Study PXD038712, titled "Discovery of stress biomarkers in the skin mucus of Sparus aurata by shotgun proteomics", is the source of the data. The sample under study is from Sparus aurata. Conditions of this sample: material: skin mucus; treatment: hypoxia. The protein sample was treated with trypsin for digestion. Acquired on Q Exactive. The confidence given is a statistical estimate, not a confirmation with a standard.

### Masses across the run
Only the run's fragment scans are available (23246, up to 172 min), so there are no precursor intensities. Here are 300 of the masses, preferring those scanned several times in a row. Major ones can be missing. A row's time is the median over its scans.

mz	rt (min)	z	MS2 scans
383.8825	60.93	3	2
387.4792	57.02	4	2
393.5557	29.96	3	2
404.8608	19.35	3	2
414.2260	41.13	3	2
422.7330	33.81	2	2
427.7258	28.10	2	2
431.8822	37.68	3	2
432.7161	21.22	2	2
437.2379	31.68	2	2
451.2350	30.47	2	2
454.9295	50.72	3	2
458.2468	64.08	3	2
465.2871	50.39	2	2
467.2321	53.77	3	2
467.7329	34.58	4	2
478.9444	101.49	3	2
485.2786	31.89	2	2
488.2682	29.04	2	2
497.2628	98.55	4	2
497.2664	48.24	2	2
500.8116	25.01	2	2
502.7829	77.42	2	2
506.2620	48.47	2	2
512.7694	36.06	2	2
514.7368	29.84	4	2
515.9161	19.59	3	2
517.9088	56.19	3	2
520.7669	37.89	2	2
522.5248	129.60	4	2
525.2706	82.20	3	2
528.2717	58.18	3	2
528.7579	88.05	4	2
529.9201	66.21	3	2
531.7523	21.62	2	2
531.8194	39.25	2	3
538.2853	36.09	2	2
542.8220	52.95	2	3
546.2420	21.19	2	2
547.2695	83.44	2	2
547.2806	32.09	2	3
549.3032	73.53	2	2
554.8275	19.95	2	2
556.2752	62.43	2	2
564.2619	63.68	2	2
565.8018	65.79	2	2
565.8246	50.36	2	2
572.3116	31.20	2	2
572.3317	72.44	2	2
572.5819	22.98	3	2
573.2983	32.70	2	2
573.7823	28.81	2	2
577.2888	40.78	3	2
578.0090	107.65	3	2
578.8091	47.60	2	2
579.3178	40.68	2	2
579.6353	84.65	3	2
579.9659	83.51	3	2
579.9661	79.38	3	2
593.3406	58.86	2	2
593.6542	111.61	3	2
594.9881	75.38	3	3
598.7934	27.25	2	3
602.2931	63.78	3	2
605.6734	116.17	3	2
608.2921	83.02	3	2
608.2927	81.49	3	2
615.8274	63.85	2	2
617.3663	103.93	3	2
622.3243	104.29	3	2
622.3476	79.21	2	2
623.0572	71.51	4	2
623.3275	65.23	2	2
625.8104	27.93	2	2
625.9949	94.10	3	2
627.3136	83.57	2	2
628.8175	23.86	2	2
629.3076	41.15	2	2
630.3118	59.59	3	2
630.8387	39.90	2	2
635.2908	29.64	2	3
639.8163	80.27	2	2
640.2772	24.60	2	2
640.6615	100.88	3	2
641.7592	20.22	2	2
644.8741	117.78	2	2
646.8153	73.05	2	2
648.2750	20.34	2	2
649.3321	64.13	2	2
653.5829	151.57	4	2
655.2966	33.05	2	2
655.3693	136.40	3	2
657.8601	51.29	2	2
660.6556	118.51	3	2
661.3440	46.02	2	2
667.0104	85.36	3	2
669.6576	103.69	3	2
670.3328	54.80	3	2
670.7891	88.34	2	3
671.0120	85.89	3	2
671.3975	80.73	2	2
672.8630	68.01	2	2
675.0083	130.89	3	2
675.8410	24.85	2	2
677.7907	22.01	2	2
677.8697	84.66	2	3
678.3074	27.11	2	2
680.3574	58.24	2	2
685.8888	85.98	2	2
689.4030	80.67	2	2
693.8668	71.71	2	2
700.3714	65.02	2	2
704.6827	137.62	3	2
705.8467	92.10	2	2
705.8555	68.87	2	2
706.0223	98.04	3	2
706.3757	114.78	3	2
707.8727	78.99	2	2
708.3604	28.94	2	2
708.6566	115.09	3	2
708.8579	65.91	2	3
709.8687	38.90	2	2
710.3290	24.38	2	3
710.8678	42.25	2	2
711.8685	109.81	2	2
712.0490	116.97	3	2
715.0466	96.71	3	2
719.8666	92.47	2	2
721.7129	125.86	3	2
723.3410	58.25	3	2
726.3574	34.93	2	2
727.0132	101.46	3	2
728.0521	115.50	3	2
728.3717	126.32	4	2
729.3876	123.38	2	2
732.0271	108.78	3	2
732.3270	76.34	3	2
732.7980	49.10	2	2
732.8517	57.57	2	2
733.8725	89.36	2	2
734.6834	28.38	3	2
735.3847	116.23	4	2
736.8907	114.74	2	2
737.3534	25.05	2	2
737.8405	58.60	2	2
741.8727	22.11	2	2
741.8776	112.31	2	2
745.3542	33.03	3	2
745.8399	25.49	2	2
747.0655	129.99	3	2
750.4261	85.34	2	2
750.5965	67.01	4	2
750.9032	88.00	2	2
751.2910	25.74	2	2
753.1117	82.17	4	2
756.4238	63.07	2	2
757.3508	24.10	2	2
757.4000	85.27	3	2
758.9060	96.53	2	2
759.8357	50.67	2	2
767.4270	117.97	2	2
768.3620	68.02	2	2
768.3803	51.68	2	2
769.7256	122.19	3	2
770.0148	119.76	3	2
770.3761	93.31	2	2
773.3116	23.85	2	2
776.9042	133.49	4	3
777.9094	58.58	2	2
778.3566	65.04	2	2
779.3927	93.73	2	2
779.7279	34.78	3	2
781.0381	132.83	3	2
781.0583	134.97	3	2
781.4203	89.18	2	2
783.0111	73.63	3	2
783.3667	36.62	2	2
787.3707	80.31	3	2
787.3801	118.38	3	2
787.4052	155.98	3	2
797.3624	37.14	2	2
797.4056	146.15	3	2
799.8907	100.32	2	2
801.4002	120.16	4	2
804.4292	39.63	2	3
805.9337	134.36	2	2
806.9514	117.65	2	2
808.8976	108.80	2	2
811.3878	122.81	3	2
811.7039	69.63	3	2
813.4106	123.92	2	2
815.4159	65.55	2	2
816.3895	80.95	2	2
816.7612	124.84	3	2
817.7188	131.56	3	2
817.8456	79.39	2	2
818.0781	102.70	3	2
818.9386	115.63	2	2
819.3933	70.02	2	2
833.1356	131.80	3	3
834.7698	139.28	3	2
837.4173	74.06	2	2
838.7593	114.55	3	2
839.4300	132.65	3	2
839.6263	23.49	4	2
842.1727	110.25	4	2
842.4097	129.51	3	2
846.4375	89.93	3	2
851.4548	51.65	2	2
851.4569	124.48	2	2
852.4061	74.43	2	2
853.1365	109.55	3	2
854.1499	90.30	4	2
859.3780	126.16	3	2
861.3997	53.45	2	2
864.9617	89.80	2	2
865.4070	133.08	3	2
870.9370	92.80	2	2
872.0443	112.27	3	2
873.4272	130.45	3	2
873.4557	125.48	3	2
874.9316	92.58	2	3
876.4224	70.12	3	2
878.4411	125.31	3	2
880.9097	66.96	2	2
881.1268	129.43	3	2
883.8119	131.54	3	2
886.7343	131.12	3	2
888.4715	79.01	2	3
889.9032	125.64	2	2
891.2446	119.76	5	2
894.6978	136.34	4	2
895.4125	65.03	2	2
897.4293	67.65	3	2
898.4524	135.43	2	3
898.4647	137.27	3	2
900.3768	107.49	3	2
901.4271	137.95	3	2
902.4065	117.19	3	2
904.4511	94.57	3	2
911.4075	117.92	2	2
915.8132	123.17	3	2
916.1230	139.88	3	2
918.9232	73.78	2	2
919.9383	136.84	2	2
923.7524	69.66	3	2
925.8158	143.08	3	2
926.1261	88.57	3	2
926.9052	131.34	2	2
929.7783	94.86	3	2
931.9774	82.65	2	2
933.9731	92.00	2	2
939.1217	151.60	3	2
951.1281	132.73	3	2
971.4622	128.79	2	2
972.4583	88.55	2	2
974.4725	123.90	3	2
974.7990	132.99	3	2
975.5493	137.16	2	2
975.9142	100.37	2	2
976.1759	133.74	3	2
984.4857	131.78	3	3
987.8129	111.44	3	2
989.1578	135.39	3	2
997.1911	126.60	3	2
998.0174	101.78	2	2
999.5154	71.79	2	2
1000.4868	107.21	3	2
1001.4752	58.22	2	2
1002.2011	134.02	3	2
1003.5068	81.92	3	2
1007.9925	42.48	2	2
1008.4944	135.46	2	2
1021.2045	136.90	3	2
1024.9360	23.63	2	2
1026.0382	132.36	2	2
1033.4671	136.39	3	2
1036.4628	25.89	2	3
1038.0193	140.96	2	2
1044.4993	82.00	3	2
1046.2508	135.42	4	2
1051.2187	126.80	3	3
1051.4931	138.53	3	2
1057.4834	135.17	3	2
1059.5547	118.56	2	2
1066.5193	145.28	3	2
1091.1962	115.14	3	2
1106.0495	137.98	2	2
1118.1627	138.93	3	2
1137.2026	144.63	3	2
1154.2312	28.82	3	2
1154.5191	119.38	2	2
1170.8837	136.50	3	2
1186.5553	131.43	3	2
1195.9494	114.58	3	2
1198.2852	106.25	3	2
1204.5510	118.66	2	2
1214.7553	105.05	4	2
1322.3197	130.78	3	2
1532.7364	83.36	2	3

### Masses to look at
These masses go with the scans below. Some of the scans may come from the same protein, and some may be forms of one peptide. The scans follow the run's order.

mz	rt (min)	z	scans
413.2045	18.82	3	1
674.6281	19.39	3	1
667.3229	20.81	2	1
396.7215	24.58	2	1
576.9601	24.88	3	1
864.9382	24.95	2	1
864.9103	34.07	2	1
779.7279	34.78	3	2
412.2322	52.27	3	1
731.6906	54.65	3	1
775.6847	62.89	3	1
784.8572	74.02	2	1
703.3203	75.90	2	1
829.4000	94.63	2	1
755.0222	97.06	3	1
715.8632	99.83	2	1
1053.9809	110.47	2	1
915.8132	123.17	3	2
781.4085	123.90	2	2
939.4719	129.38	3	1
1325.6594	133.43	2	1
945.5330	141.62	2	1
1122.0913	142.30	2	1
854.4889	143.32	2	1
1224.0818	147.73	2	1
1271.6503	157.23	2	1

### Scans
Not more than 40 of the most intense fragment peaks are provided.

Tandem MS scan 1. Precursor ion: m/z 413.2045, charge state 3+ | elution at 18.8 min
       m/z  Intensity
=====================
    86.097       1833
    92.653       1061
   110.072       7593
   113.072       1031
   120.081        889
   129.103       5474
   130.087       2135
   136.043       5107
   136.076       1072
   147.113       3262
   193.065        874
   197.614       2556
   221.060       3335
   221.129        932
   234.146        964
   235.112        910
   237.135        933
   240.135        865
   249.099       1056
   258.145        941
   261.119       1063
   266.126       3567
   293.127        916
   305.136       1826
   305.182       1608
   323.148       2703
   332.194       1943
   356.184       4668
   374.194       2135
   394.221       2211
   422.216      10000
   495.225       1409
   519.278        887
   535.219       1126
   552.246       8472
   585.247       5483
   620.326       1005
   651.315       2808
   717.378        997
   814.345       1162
Leading candidate: HVHM[+15.9949]PTVDASK
How sure: 0.99
Source protein: Clustered mitochondria protein homolog (si:ch211-166a6.5, A0A671VX12)
Fragment ions: y1+ at 147.113, y2+ at 234.146, y3+ at 305.182, y5+ at 519.278, y6+ at 620.326, y7+ at 717.378, b2+ at 237.135, b3+ at 374.194, b4++ at 261.119, y1-H2O+ at 129.103, y1-NH3+ at 130.087, b3-H2O+ at 356.184, imm H at 110.072

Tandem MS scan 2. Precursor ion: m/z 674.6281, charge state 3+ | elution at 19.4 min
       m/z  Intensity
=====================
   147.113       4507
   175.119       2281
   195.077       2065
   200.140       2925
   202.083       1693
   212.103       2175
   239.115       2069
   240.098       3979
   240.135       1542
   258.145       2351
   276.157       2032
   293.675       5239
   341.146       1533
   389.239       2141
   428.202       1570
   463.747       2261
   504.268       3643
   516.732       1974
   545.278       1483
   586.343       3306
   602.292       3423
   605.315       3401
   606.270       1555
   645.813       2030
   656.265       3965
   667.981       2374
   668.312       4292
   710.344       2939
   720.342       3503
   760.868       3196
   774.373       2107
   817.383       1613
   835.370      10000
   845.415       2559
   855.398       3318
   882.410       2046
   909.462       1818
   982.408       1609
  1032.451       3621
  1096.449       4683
Leading candidate: AKPAGNSNDAGGM[+15.9949]DDTDLEK
How sure: 0.99
Source protein: Vasodilator-stimulated phosphoprotein (vaspb, A0A671V2Q8)
Fragment ions: y1+ at 147.113, y2+ at 276.157, y3+ at 389.239, y4+ at 504.268, y5+ at 605.315, y6+ at 720.342, y7+ at 835.370, y8+ at 982.408, y10+ at 1096.449, b2+ at 200.140, b9+ at 855.398, b9++ at 428.202, y2-H2O+ at 258.145, y10-CH4SO+ at 1032.451

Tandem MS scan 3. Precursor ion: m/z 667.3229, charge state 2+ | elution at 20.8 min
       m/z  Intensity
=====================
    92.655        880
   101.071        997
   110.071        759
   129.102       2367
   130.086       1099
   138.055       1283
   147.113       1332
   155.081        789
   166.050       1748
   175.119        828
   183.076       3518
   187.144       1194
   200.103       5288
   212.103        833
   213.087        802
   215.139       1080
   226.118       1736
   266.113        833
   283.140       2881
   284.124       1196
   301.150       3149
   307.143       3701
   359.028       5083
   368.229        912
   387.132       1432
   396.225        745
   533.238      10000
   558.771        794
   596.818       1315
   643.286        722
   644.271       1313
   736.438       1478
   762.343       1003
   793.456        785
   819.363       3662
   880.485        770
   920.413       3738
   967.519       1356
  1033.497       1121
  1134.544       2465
Leading candidate: AQTLTGTQPEC[+57.0215]K
How sure: 0.99
Source protein: Interleukin-18 (LOC115597488, A0A671ULK6)
Fragment ions: y1+ at 147.113, y2+ at 307.143, y4+ at 533.238, y6+ at 762.343, y7+ at 819.363, y8+ at 920.413, y9+ at 1033.497, y10+ at 1134.544, b2+ at 200.103, b3+ at 301.150, y1-H2O+ at 129.102, y1-NH3+ at 130.086, y5-H2O+ at 643.286, y5-NH3+ at 644.271, y10-H2O++ at 558.771, b2-NH3+ at 183.076, b3-H2O+ at 283.140, b3-NH3+ at 284.124, b4-H2O+ at 396.225, internal-TL-CO at 187.144, internal-TL at 215.139, internal-QP at 226.118, internal-PEC[+57.0215] at 387.132, imm Q at 101.071

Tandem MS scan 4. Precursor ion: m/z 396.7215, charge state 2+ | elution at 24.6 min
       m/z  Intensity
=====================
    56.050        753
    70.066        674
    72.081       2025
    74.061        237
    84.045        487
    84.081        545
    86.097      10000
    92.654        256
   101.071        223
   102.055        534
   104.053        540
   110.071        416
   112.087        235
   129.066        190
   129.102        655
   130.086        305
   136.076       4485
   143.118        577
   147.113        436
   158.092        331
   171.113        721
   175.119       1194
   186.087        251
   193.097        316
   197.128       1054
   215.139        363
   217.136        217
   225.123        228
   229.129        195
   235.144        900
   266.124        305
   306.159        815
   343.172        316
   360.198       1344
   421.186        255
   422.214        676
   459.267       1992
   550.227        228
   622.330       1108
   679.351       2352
Leading candidate: LGYVNAR
How sure: 0.99
Source protein: Thiosulfate sulfurtransferase like domain containing 1 (tstd1, A0A671WG43)
Fragment ions: y1+ at 175.119, y3+ at 360.198, y4+ at 459.267, y5+ at 622.330, y6+ at 679.351, b2+ at 171.113, y1-NH3+ at 158.092, y2-NH3+ at 229.129, y3-NH3+ at 343.172, a2+ at 143.118, internal-NA at 186.087, imm V at 72.081, imm L/I at 86.097, imm R-NH3 at 112.087, imm Y at 136.076

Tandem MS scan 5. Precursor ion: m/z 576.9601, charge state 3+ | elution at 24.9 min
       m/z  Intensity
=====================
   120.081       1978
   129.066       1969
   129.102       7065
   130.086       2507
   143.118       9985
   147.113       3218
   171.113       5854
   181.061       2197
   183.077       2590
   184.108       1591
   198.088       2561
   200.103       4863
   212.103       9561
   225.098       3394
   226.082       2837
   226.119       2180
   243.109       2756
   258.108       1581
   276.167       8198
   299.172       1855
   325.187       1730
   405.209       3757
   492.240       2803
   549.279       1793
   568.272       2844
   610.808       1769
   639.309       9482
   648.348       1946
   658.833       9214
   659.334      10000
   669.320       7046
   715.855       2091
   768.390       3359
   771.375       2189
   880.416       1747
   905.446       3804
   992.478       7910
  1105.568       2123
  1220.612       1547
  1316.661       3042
Leading candidate: VAQNPNISHVTYSGNK
How sure: 0.99
Source protein: Aldehyde dehydrogenase 16 family, member A1 (aldh16a1, A0A671X9Q7)
Fragment ions: y1+ at 147.113, y4+ at 405.209, y5+ at 568.272, y6+ at 669.320, y7+ at 768.390, y8+ at 905.446, y9+ at 992.478, y10+ at 1105.568, y12+ at 1316.661, y12++ at 658.833, y13++ at 715.855, b2+ at 171.113, b3+ at 299.172, y1-H2O+ at 129.102, y1-NH3+ at 130.086, y14-NH3++ at 771.375, a2+ at 143.118, internal-NP-CO at 184.108, internal-AQ at 200.103, internal-NP at 212.103, internal-SH at 225.098, internal-QN at 243.109, internal-PNI at 325.187, internal-PNISH at 549.279, internal-PNISHV at 648.348, y12++ isotope at 659.334

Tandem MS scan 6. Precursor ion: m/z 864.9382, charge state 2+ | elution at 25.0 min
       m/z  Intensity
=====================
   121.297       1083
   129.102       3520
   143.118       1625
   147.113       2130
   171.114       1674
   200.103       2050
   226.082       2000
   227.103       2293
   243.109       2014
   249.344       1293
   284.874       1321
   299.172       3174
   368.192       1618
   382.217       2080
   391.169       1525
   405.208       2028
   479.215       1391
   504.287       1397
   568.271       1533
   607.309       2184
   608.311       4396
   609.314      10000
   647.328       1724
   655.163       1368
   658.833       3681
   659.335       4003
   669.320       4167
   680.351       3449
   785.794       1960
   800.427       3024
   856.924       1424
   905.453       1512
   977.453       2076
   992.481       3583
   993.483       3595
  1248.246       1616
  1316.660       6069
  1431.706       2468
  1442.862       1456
Same neutral mass as scan 5, at another charge and at about the same time. Recurring here: that scan's y1+, y4+, y5+, y6+, y8+, y9+, y12+ and y12++.
Leading candidate: VAQNPNISHVTYSGNK
How sure: 0.99
Source protein: Aldehyde dehydrogenase 16 family, member A1 (aldh16a1, A0A671X9Q7)
Fragment ions: y1+ at 147.113, y4+ at 405.208, y5+ at 568.271, y6+ at 669.320, y8+ at 905.453, y9+ at 992.481, y12+ at 1316.660, y12++ at 658.833, b2+ at 171.114, b3+ at 299.172, y1-H2O+ at 129.102, a2+ at 143.118, y12++ isotope at 659.335, y9+ isotope at 993.483

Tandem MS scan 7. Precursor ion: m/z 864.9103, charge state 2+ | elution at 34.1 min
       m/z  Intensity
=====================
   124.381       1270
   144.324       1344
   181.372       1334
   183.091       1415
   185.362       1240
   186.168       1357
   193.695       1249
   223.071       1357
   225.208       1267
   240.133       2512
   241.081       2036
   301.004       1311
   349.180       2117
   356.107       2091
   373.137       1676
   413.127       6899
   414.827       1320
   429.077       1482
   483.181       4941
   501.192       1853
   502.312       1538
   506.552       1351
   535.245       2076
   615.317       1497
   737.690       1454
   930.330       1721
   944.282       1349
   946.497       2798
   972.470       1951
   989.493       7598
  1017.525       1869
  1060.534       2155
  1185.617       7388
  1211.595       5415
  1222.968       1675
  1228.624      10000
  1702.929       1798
Leading candidate: QEDGAPAAPISR[+0.9840]ADSSR
How sure: 0.40
Source protein: Vasodilator-stimulated phosphoprotein (vaspb, A0A671V2Q8), if the peptide is right
Fragment ions: y3+ at 349.180, y5+ at 535.245, y9+ at 989.493, y10+ at 1060.534, y12+ at 1228.624, b3+ at 373.137, b5+ at 501.192, y9-NH3+ at 972.470, y12-NH3+ at 1211.595, b2-NH3+ at 241.081, b3-NH3+ at 356.107, b4-NH3+ at 413.127, b5-H2O+ at 483.181, internal-APA at 240.133

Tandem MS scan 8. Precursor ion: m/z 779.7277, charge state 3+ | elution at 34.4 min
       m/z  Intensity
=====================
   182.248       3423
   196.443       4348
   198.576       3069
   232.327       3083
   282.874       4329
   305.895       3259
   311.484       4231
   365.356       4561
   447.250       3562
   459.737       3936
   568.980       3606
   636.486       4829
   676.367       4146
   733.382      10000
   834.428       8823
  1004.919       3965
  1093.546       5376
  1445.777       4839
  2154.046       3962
Leading candidate: ASSGSAMATKPGVVSTATGGATGSGVK
How sure: 0.60
Source protein: Calpastatin (cast, A0A671UB68), if the peptide is right
Fragment ions: y5+ at 447.250, y8+ at 676.367, y9+ at 733.382, y10+ at 834.428, y13+ at 1093.546, y17+ at 1445.777

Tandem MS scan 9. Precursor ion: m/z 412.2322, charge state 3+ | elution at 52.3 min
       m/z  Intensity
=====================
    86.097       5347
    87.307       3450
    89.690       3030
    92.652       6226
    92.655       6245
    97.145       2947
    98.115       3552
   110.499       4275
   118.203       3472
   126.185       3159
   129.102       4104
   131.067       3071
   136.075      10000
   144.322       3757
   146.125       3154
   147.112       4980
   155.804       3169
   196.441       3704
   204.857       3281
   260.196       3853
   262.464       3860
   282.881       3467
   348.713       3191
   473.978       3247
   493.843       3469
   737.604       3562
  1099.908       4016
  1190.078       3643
Leading candidate: unassigned

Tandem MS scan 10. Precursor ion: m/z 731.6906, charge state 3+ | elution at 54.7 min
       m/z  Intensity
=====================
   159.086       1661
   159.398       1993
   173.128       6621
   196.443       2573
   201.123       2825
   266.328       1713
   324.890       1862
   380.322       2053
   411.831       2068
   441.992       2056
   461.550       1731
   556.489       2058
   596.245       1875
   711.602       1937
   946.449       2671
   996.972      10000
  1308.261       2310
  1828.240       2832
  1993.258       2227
Leading candidate: not identified

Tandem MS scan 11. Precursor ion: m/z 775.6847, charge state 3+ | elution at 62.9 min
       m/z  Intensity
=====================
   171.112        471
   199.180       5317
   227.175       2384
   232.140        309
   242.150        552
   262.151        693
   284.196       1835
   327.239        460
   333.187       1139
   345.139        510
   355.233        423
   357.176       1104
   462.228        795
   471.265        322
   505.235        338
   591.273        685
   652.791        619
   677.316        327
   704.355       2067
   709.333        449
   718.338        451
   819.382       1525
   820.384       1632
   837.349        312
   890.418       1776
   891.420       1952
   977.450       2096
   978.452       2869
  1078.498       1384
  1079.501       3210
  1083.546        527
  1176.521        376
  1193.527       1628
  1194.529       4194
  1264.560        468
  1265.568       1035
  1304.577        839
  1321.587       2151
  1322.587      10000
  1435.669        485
Leading candidate: VREILDENGGFEEC[+57.0215]ATAGDSR
How sure: 0.90
Source protein: Clustered mitochondria protein homolog (si:ch211-166a6.5, A0A671VX12)
Fragment ions: y2+ at 262.151, y5+ at 505.235, y7+ at 677.316, y8+ at 837.349, b10+ at 1083.546
Probably co-isolated: ILGADTSADLEETGR, 2+, precursor 774.38. Ions: b2+ at 227.175, y2+ at 232.140, b3+ at 284.196, y3+ at 333.187, b4+ at 355.233, y4+ at 462.228, y5+ at 591.273, y6+ at 704.355, y7+ at 819.382, y8+ at 890.418, y9+ at 977.450, y10+ at 1078.498, y11+ at 1193.527, y12+ at 1264.560, y13+ at 1321.587

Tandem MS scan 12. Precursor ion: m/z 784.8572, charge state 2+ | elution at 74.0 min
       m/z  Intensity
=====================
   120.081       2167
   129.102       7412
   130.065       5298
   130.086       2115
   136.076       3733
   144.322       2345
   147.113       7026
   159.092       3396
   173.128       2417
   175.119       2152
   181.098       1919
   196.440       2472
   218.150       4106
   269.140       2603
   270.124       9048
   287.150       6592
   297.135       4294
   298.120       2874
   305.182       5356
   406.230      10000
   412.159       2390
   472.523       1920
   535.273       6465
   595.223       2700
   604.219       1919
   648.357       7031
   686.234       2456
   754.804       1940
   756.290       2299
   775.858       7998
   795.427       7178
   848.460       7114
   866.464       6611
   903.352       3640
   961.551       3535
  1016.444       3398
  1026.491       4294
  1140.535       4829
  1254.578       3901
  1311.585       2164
Leading candidate: QWNNC[+57.0215]AFLETSAK
How sure: 0.90
Source protein: a variant or close relative of Ras-related protein Rap-1b (rap1b, A0A671W9H3)
Fragment ions: y1+ at 147.113, y2+ at 218.150, y3+ at 305.182, y4+ at 406.230, y5+ at 535.273, y6+ at 648.357, y7+ at 795.427, y8+ at 866.464, y9+ at 1026.491, y10+ at 1140.535, y11+ at 1254.578, y1-H2O+ at 129.102, y1-NH3+ at 130.086, y8-H2O+ at 848.460, b2-H2O+ at 297.135, b2-NH3+ at 298.120, b3-NH3+ at 412.159, b5-NH3+ at 686.234, b6-H2O+ at 756.290, b7-H2O+ at 903.352, b8-H2O+ at 1016.444, a2+ at 287.150, precursor-H2O++ at 775.858, imm F at 120.081, imm W at 159.092

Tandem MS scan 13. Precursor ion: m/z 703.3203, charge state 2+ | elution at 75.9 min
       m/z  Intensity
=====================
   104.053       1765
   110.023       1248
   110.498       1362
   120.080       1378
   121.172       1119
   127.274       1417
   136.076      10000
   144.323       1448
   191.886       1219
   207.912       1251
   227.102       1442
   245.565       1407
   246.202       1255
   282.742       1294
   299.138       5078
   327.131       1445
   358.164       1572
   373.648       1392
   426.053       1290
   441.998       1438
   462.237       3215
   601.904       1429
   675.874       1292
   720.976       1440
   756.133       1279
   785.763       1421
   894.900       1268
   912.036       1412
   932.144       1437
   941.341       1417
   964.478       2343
Leading candidate: YYDPELYPSMK
How sure: 0.90
Source protein: Coatomer subunit zeta (COPZ2, A0A671U233)
Fragment ions: y4+ at 462.237, y8+ at 964.478, b2+ at 327.131, a2+ at 299.138, internal-PE at 227.102, imm M at 104.053, imm Y at 136.076

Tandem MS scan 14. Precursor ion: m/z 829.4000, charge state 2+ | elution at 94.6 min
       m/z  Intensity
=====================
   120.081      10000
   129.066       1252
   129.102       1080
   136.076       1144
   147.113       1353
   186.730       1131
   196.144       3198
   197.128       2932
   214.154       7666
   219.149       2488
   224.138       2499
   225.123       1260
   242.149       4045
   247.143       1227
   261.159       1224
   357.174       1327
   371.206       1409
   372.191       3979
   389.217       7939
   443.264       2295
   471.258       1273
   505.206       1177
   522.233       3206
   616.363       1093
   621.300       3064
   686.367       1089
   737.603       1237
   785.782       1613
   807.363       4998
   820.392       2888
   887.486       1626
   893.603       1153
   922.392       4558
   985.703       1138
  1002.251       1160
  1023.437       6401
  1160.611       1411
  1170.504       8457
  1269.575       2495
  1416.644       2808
Leading candidate: QLFVFTDGEVC[+57.0215]NTK
How sure: 0.99
Source protein: von Willebrand factor A domain-containing protein 5A-like (LOC115566878, A0A671W736)
Fragment ions: y1+ at 147.113, y4+ at 522.233, y5+ at 621.300, y7+ at 807.363, y8+ at 922.392, y9+ at 1023.437, y10+ at 1170.504, y11+ at 1269.575, y12+ at 1416.644, b2+ at 242.149, b3+ at 389.217, y1-H2O+ at 129.102, y4-NH3+ at 505.206, b2-H2O+ at 224.138, b2-NH3+ at 225.123, b3-H2O+ at 371.206, b3-NH3+ at 372.191, b4-NH3+ at 471.258, a2+ at 214.154, precursor-H2O++ at 820.392, internal-FV-CO at 219.149, internal-FV at 247.143, internal-LF at 261.159, imm F at 120.081

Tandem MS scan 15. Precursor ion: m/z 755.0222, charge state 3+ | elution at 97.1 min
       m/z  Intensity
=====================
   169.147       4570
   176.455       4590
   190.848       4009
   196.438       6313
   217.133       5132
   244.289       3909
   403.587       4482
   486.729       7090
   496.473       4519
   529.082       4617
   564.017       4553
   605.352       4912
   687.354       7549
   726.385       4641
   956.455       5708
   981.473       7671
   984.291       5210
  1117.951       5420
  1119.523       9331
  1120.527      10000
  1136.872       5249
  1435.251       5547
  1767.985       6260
Leading candidate: RGWSLSPDGYYSFTSQQQR
How sure: 0.60
Source protein: 26S proteasome non-ATPase regulatory subunit 8 (PSMD8, A0A671XM59), if the peptide is right
Fragment ions: y8+ at 981.473, b6+ at 687.354, b9+ at 956.455, b10+ at 1119.523, b10+ isotope at 1120.527

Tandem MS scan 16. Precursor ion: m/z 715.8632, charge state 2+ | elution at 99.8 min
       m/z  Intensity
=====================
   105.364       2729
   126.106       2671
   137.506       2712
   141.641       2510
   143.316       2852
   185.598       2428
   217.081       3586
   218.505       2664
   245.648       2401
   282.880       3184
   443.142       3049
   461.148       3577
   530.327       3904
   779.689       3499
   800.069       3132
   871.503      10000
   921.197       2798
Leading candidate: DTEDVPMILVGNK
How sure: 0.90
Source protein: Ras-related protein Rap-1b (rap1b, A0A671W9H3)
Fragment ions: y5+ at 530.327, y8+ at 871.503, b2+ at 217.081, b4+ at 461.148, b4-H2O+ at 443.142

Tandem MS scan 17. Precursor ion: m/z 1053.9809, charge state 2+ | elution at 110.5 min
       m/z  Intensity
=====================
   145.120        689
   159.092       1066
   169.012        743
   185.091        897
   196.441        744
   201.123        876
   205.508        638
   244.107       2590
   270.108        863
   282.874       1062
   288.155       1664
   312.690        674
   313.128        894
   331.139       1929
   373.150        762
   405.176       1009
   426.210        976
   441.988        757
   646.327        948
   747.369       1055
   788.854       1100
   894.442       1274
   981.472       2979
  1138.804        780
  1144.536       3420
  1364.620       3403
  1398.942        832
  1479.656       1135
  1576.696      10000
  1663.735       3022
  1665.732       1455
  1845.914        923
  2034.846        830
Leading candidate: GWSLSPDGYYSFTSQQQR
How sure: 0.99
Source protein: 26S proteasome non-ATPase regulatory subunit 8 (PSMD8, A0A671XM59)
Fragment ions: y5+ at 646.327, y6+ at 747.369, y7+ at 894.442, y8+ at 981.472, y9+ at 1144.536, y11+ at 1364.620, y12+ at 1479.656, y13+ at 1576.696, y13++ at 788.854, y14+ at 1663.735, b2+ at 244.107, b3+ at 331.139, b3-H2O+ at 313.128, b4-H2O+ at 426.210, internal-SP at 185.091, internal-SL at 201.123, internal-PDG at 270.108, internal-SLS at 288.155, imm W at 159.092

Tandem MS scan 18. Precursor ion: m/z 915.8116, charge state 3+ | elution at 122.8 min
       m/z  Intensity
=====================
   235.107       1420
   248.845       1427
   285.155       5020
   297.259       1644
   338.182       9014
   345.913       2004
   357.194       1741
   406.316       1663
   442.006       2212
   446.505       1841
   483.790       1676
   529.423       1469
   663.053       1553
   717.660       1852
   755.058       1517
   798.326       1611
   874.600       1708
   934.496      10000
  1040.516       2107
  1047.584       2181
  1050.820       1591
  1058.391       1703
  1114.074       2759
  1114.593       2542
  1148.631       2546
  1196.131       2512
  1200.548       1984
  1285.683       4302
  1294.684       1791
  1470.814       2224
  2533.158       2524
Leading candidate: GVQAYSNVESLQALHTLPTAIVDYR
How sure: 0.90
Source protein: Clustered mitochondria protein homolog (si:ch211-166a6.5, A0A671VX12)
Fragment ions: y2+ at 338.182, y8+ at 934.496, y9+ at 1047.584, y10+ at 1148.631, y11+ at 1285.683, y20++ at 1114.074, b3+ at 285.155, internal-AY at 235.107

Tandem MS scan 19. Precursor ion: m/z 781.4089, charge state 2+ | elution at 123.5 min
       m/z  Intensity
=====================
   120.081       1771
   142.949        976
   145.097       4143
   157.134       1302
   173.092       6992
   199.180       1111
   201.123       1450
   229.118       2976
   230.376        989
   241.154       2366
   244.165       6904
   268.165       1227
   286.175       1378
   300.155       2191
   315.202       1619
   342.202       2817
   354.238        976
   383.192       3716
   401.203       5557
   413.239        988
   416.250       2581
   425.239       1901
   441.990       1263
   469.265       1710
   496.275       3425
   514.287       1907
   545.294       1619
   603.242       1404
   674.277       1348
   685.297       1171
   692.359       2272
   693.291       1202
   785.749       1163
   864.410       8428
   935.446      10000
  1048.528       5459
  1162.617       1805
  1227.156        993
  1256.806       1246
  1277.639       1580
Leading candidate: TALDLLAGDFETAPK
How sure: 0.99
Source protein: Calpastatin (cast, A0A671UB68)
Fragment ions: y2+ at 244.165, y3+ at 315.202, y4+ at 416.250, y5+ at 545.294, y6+ at 692.359, y8+ at 864.410, y9+ at 935.446, y10+ at 1048.528, b2+ at 173.092, b3+ at 286.175, b4+ at 401.203, b5+ at 514.287, b3-H2O+ at 268.165, b4-H2O+ at 383.192, b5-H2O+ at 496.275, a2+ at 145.097, internal-LD-CO at 201.123, internal-LD at 229.118, internal-ALD at 300.155, internal-LDL at 342.202, internal-ALDL at 413.239, imm F at 120.081

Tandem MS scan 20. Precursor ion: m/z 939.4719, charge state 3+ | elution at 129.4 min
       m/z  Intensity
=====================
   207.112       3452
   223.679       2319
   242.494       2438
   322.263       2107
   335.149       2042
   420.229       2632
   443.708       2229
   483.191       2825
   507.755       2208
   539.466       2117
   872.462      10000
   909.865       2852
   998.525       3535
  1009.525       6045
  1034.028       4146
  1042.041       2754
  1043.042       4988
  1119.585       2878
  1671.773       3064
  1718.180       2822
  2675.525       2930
Leading candidate: EASFEGISGFQVNNTLLHPVIVEC[+57.0215]R
How sure: 0.60
Source protein: Xaa-Pro dipeptidase (PEPD, A0A671XC45), if the peptide is right
Fragment ions: y2+ at 335.149, y7+ at 872.462, y8+ at 1009.525, y17++ at 998.525, y18++ at 1042.041

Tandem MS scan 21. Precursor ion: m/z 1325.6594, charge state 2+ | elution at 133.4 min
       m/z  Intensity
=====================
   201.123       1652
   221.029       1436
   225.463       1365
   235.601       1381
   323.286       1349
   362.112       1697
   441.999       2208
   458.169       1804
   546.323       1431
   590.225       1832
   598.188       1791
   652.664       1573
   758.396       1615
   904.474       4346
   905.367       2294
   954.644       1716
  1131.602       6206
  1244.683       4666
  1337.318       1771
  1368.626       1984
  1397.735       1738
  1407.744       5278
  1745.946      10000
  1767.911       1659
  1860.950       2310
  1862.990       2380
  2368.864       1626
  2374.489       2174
Leading candidate: VESNC[+57.0215]SLDPLQYLNIEQTQATVK
How sure: 0.90
Source protein: a variant or close relative of von Willebrand factor A domain-containing protein 5A-like (LOC115566878, A0A671W736)
Fragment ions: y5+ at 546.323, y8+ at 904.474, y10+ at 1131.602, y11+ at 1244.683, y12+ at 1407.744, y15+ at 1745.946, b5+ at 590.225, b8+ at 905.367, a2+ at 201.123, internal-SNC[+57.0215] at 362.112

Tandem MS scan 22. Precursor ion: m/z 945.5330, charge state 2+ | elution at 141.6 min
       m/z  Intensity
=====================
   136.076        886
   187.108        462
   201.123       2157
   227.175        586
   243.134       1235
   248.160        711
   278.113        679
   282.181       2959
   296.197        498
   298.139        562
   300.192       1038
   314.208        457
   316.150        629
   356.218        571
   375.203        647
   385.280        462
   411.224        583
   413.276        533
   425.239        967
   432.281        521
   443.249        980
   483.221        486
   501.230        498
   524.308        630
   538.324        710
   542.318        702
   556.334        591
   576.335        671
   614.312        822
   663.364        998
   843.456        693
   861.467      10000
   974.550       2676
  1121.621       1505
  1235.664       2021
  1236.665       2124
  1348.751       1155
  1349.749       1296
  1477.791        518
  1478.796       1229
Leading candidate: VSLLELNFLPTSGSALTK
How sure: 0.99
Source protein: 26S proteasome non-ATPase regulatory subunit 8 (PSMD8, A0A671XM59)
Fragment ions: y2+ at 248.160, y4+ at 432.281, y6+ at 576.335, y7+ at 663.364, y9+ at 861.467, y10+ at 974.550, y11+ at 1121.621, y12+ at 1235.664, y13+ at 1348.751, y14+ at 1477.791, b2+ at 187.108, b3+ at 300.192, b4+ at 413.276, b5+ at 542.318, y9-H2O+ at 843.456, b3-H2O+ at 282.181, b5-H2O+ at 524.308, a4+ at 385.280, internal-SL at 201.123, internal-LL at 227.175, internal-LE at 243.134, internal-SLL-H2O at 296.197, internal-SLL at 314.208, internal-LLE at 356.218, internal-LNF at 375.203, internal-SLLE at 443.249, internal-PTSGSA at 501.230, y12+ isotope at 1236.665, y13+ isotope at 1349.749

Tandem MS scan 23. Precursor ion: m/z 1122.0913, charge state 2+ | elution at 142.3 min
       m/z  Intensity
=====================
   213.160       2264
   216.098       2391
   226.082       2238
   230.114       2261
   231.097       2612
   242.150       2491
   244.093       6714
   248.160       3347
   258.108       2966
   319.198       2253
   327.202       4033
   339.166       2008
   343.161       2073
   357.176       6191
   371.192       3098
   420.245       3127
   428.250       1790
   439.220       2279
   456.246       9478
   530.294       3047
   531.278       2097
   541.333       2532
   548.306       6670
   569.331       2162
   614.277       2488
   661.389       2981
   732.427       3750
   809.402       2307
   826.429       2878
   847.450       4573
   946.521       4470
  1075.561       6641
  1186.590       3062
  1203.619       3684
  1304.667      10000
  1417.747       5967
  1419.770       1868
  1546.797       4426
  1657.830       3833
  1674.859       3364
Leading candidate: LVNEIQELTQEVDAIQTATK
How sure: 0.99
Source protein: Dynactin 2 (p50) (DCTN2, A0A671Y654)
Fragment ions: y2+ at 248.160, y3+ at 319.198, y4+ at 420.245, y5+ at 548.306, y6+ at 661.389, y7+ at 732.427, y8+ at 847.450, y9+ at 946.521, y10+ at 1075.561, y11+ at 1203.619, y12+ at 1304.667, y13+ at 1417.747, y14+ at 1546.797, y15+ at 1674.859, b2+ at 213.160, b3+ at 327.202, b4+ at 456.246, b5+ at 569.331, b7+ at 826.429, y5-H2O+ at 530.294, y5-NH3+ at 531.278, y11-NH3+ at 1186.590, y15-NH3+ at 1657.830, b4-NH3+ at 439.220, b7-NH3+ at 809.402, a4+ at 428.250, a5+ at 541.333, internal-NE-CO at 216.098, internal-NE-H2O at 226.082, internal-TQ at 230.114, internal-IQ at 242.150, internal-NE at 244.093, internal-QE at 258.108, internal-NEI-H2O at 339.166, internal-VNE at 343.161, internal-NEI at 357.176, internal-EIQ at 371.192

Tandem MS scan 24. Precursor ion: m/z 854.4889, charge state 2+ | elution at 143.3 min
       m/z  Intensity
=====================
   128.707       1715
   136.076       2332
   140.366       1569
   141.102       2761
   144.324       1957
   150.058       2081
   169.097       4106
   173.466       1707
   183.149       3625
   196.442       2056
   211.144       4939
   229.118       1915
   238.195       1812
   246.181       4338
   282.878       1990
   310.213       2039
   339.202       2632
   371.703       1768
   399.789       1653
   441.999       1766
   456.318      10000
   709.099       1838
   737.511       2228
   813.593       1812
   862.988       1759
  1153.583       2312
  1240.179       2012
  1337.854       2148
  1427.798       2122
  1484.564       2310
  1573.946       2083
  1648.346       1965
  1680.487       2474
Leading candidate: APIGPDDIFNIVPIVK
How sure: 0.90
Source protein: Clustered mitochondria protein homolog (si:ch211-166a6.5, A0A671VX12)
Fragment ions: y2+ at 246.181, y4+ at 456.318, b2+ at 169.097, b4+ at 339.202, b11+ at 1153.583, a2+ at 141.102, internal-IVP at 310.213

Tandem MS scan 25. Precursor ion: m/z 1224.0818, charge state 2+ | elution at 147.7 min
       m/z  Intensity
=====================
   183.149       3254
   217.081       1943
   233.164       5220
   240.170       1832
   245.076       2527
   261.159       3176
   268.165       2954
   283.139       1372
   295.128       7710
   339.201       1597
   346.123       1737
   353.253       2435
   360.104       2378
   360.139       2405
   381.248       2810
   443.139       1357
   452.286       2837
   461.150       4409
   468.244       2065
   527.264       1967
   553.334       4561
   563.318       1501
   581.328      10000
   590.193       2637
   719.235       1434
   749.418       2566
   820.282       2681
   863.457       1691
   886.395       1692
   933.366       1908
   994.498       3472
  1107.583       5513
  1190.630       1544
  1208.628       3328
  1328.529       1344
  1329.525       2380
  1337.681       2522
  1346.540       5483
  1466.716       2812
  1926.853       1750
Leading candidate: LGPIAEPANMLTEETDEDLLFE
How sure: 0.99
Source protein: V-type proton ATPase subunit D (ATP6V1D, A0A671UAG9)
Fragment ions: y2+ at 295.128, b3+ at 268.165, b4+ at 381.248, b5+ at 452.286, b6+ at 581.328, b8+ at 749.418, b9+ at 863.457, b10+ at 994.498, b11+ at 1107.583, b12+ at 1208.628, b13+ at 1337.681, b14+ at 1466.716, b18+ at 1926.853, b6-H2O+ at 563.318, b12-H2O+ at 1190.630, a3+ at 240.170, a4+ at 353.253, a6+ at 553.334, internal-TD at 217.081, internal-LF-CO at 233.164, internal-DE at 245.076, internal-LF at 261.159, internal-PAN at 283.139, internal-GPIA at 339.201, internal-ETD at 346.123, internal-DED at 360.104, internal-TEE at 360.139, internal-TDED at 461.150, internal-PANML at 527.264

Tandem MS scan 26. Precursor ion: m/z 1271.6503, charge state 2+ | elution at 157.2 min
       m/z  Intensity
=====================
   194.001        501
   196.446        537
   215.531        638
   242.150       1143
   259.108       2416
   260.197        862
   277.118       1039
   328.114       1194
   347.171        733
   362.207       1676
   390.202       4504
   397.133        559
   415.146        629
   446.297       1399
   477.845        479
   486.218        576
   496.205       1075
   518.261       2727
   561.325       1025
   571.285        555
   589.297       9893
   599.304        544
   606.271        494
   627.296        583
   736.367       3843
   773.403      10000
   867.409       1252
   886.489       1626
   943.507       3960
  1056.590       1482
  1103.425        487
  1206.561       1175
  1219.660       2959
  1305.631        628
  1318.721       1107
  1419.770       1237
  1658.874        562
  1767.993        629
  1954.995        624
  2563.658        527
Leading candidate: [+42.0106]-SFIQAFMQQTVYLGLPDDSVLK
How sure: 0.99
Source protein: Annexin (ANXA1, A0A671W6F6)
Fragment ions: y2+ at 260.197, y4+ at 446.297, y5+ at 561.325, y7+ at 773.403, y8+ at 886.489, y9+ at 943.507, y10+ at 1056.590, y11+ at 1219.660, y12+ at 1318.721, y13+ at 1419.770, b2+ at 277.118, b3+ at 390.202, b4+ at 518.261, b5+ at 589.297, b6+ at 736.367, b7+ at 867.409, y15-NH3+ at 1658.874, b2-H2O+ at 259.108, b5-H2O+ at 571.285, b10-H2O+ at 1206.561, b11-H2O+ at 1305.631, a3+ at 362.207, internal-IQ at 242.150, internal-PDD at 328.114, internal-QAF at 347.171, internal-PDDS at 415.146, internal-PDDSVL at 627.296

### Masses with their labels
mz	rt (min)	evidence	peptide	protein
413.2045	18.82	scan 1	HVHM[+15.9949]PTVDASK	si:ch211-166a6.5
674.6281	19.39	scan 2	AKPAGNSNDAGGM[+15.9949]DDTDLEK	vaspb
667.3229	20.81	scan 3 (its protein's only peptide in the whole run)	AQTLTGTQPEC[+57.0215]K	Interleukin-18 (A0A671ULK6) (rests on one peptide)
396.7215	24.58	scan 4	LGYVNAR	tstd1
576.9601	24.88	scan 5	VAQNPNISHVTYSGNK	aldh16a1
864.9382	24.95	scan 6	VAQNPNISHVTYSGNK	aldh16a1
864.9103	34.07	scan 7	QEDGAPAAPISR[+0.9840]ADSSR (only a guess)	vaspb, if the peptide is right
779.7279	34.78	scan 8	ASSGSAMATKPGVVSTATGGATGSGVK (uncertain)	cast, if the peptide is right
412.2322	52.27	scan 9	no label	-
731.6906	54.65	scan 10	no label	-
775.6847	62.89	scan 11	VREILDENGGFEEC[+57.0215]ATAGDSR	si:ch211-166a6.5
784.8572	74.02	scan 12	QWNNC[+57.0215]AFLETSAK	a variant or close relative of rap1b
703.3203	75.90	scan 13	YYDPELYPSMK	COPZ2
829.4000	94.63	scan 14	QLFVFTDGEVC[+57.0215]NTK	von Willebrand factor A domain-containing protein 5A-like (A0A671W736)
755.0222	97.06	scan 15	RGWSLSPDGYYSFTSQQQR (uncertain)	PSMD8, if the peptide is right
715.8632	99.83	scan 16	DTEDVPMILVGNK	rap1b
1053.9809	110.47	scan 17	GWSLSPDGYYSFTSQQQR	PSMD8
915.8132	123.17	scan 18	GVQAYSNVESLQALHTLPTAIVDYR	si:ch211-166a6.5
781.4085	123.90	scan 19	TALDLLAGDFETAPK	cast
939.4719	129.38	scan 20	EASFEGISGFQVNNTLLHPVIVEC[+57.0215]R (uncertain)	PEPD, if the peptide is right
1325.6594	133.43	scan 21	VESNC[+57.0215]SLDPLQYLNIEQTQATVK	a variant or close relative of von Willebrand factor A domain-containing protein 5A-like (A0A671W736)
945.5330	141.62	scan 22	VSLLELNFLPTSGSALTK	PSMD8
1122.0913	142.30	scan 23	LVNEIQELTQEVDAIQTATK	DCTN2
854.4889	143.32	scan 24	APIGPDDIFNIVPIVK	si:ch211-166a6.5
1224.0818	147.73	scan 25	LGPIAEPANMLTEETDEDLLFE	ATP6V1D
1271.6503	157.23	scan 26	[+42.0106]-SFIQAFMQQTVYLGLPDDSVLK	ANXA1

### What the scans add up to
- Scans 1, 11, 18 and 24: 4 peptides of Clustered mitochondria protein homolog (si:ch211-166a6.5, A0A671VX12). These scans cover residues 441-465, 646-666 and 923-949 of its 1405 residues.
- Scans 12 and 16: 2 peptides of Ras-related protein Rap-1b (rap1b, A0A671W9H3) or of its close relatives.
- Scans 14 and 21: 2 peptides of von Willebrand factor A domain-containing protein 5A-like (LOC115566878, A0A671W736) or of its close relatives.
- Scans 17 and 22: 2 peptides of 26S proteasome non-ATPase regulatory subunit 8 (PSMD8, A0A671XM59). These scans cover residues 36-53 and 222-239 of its 265 residues. Scan 15 may belong here too.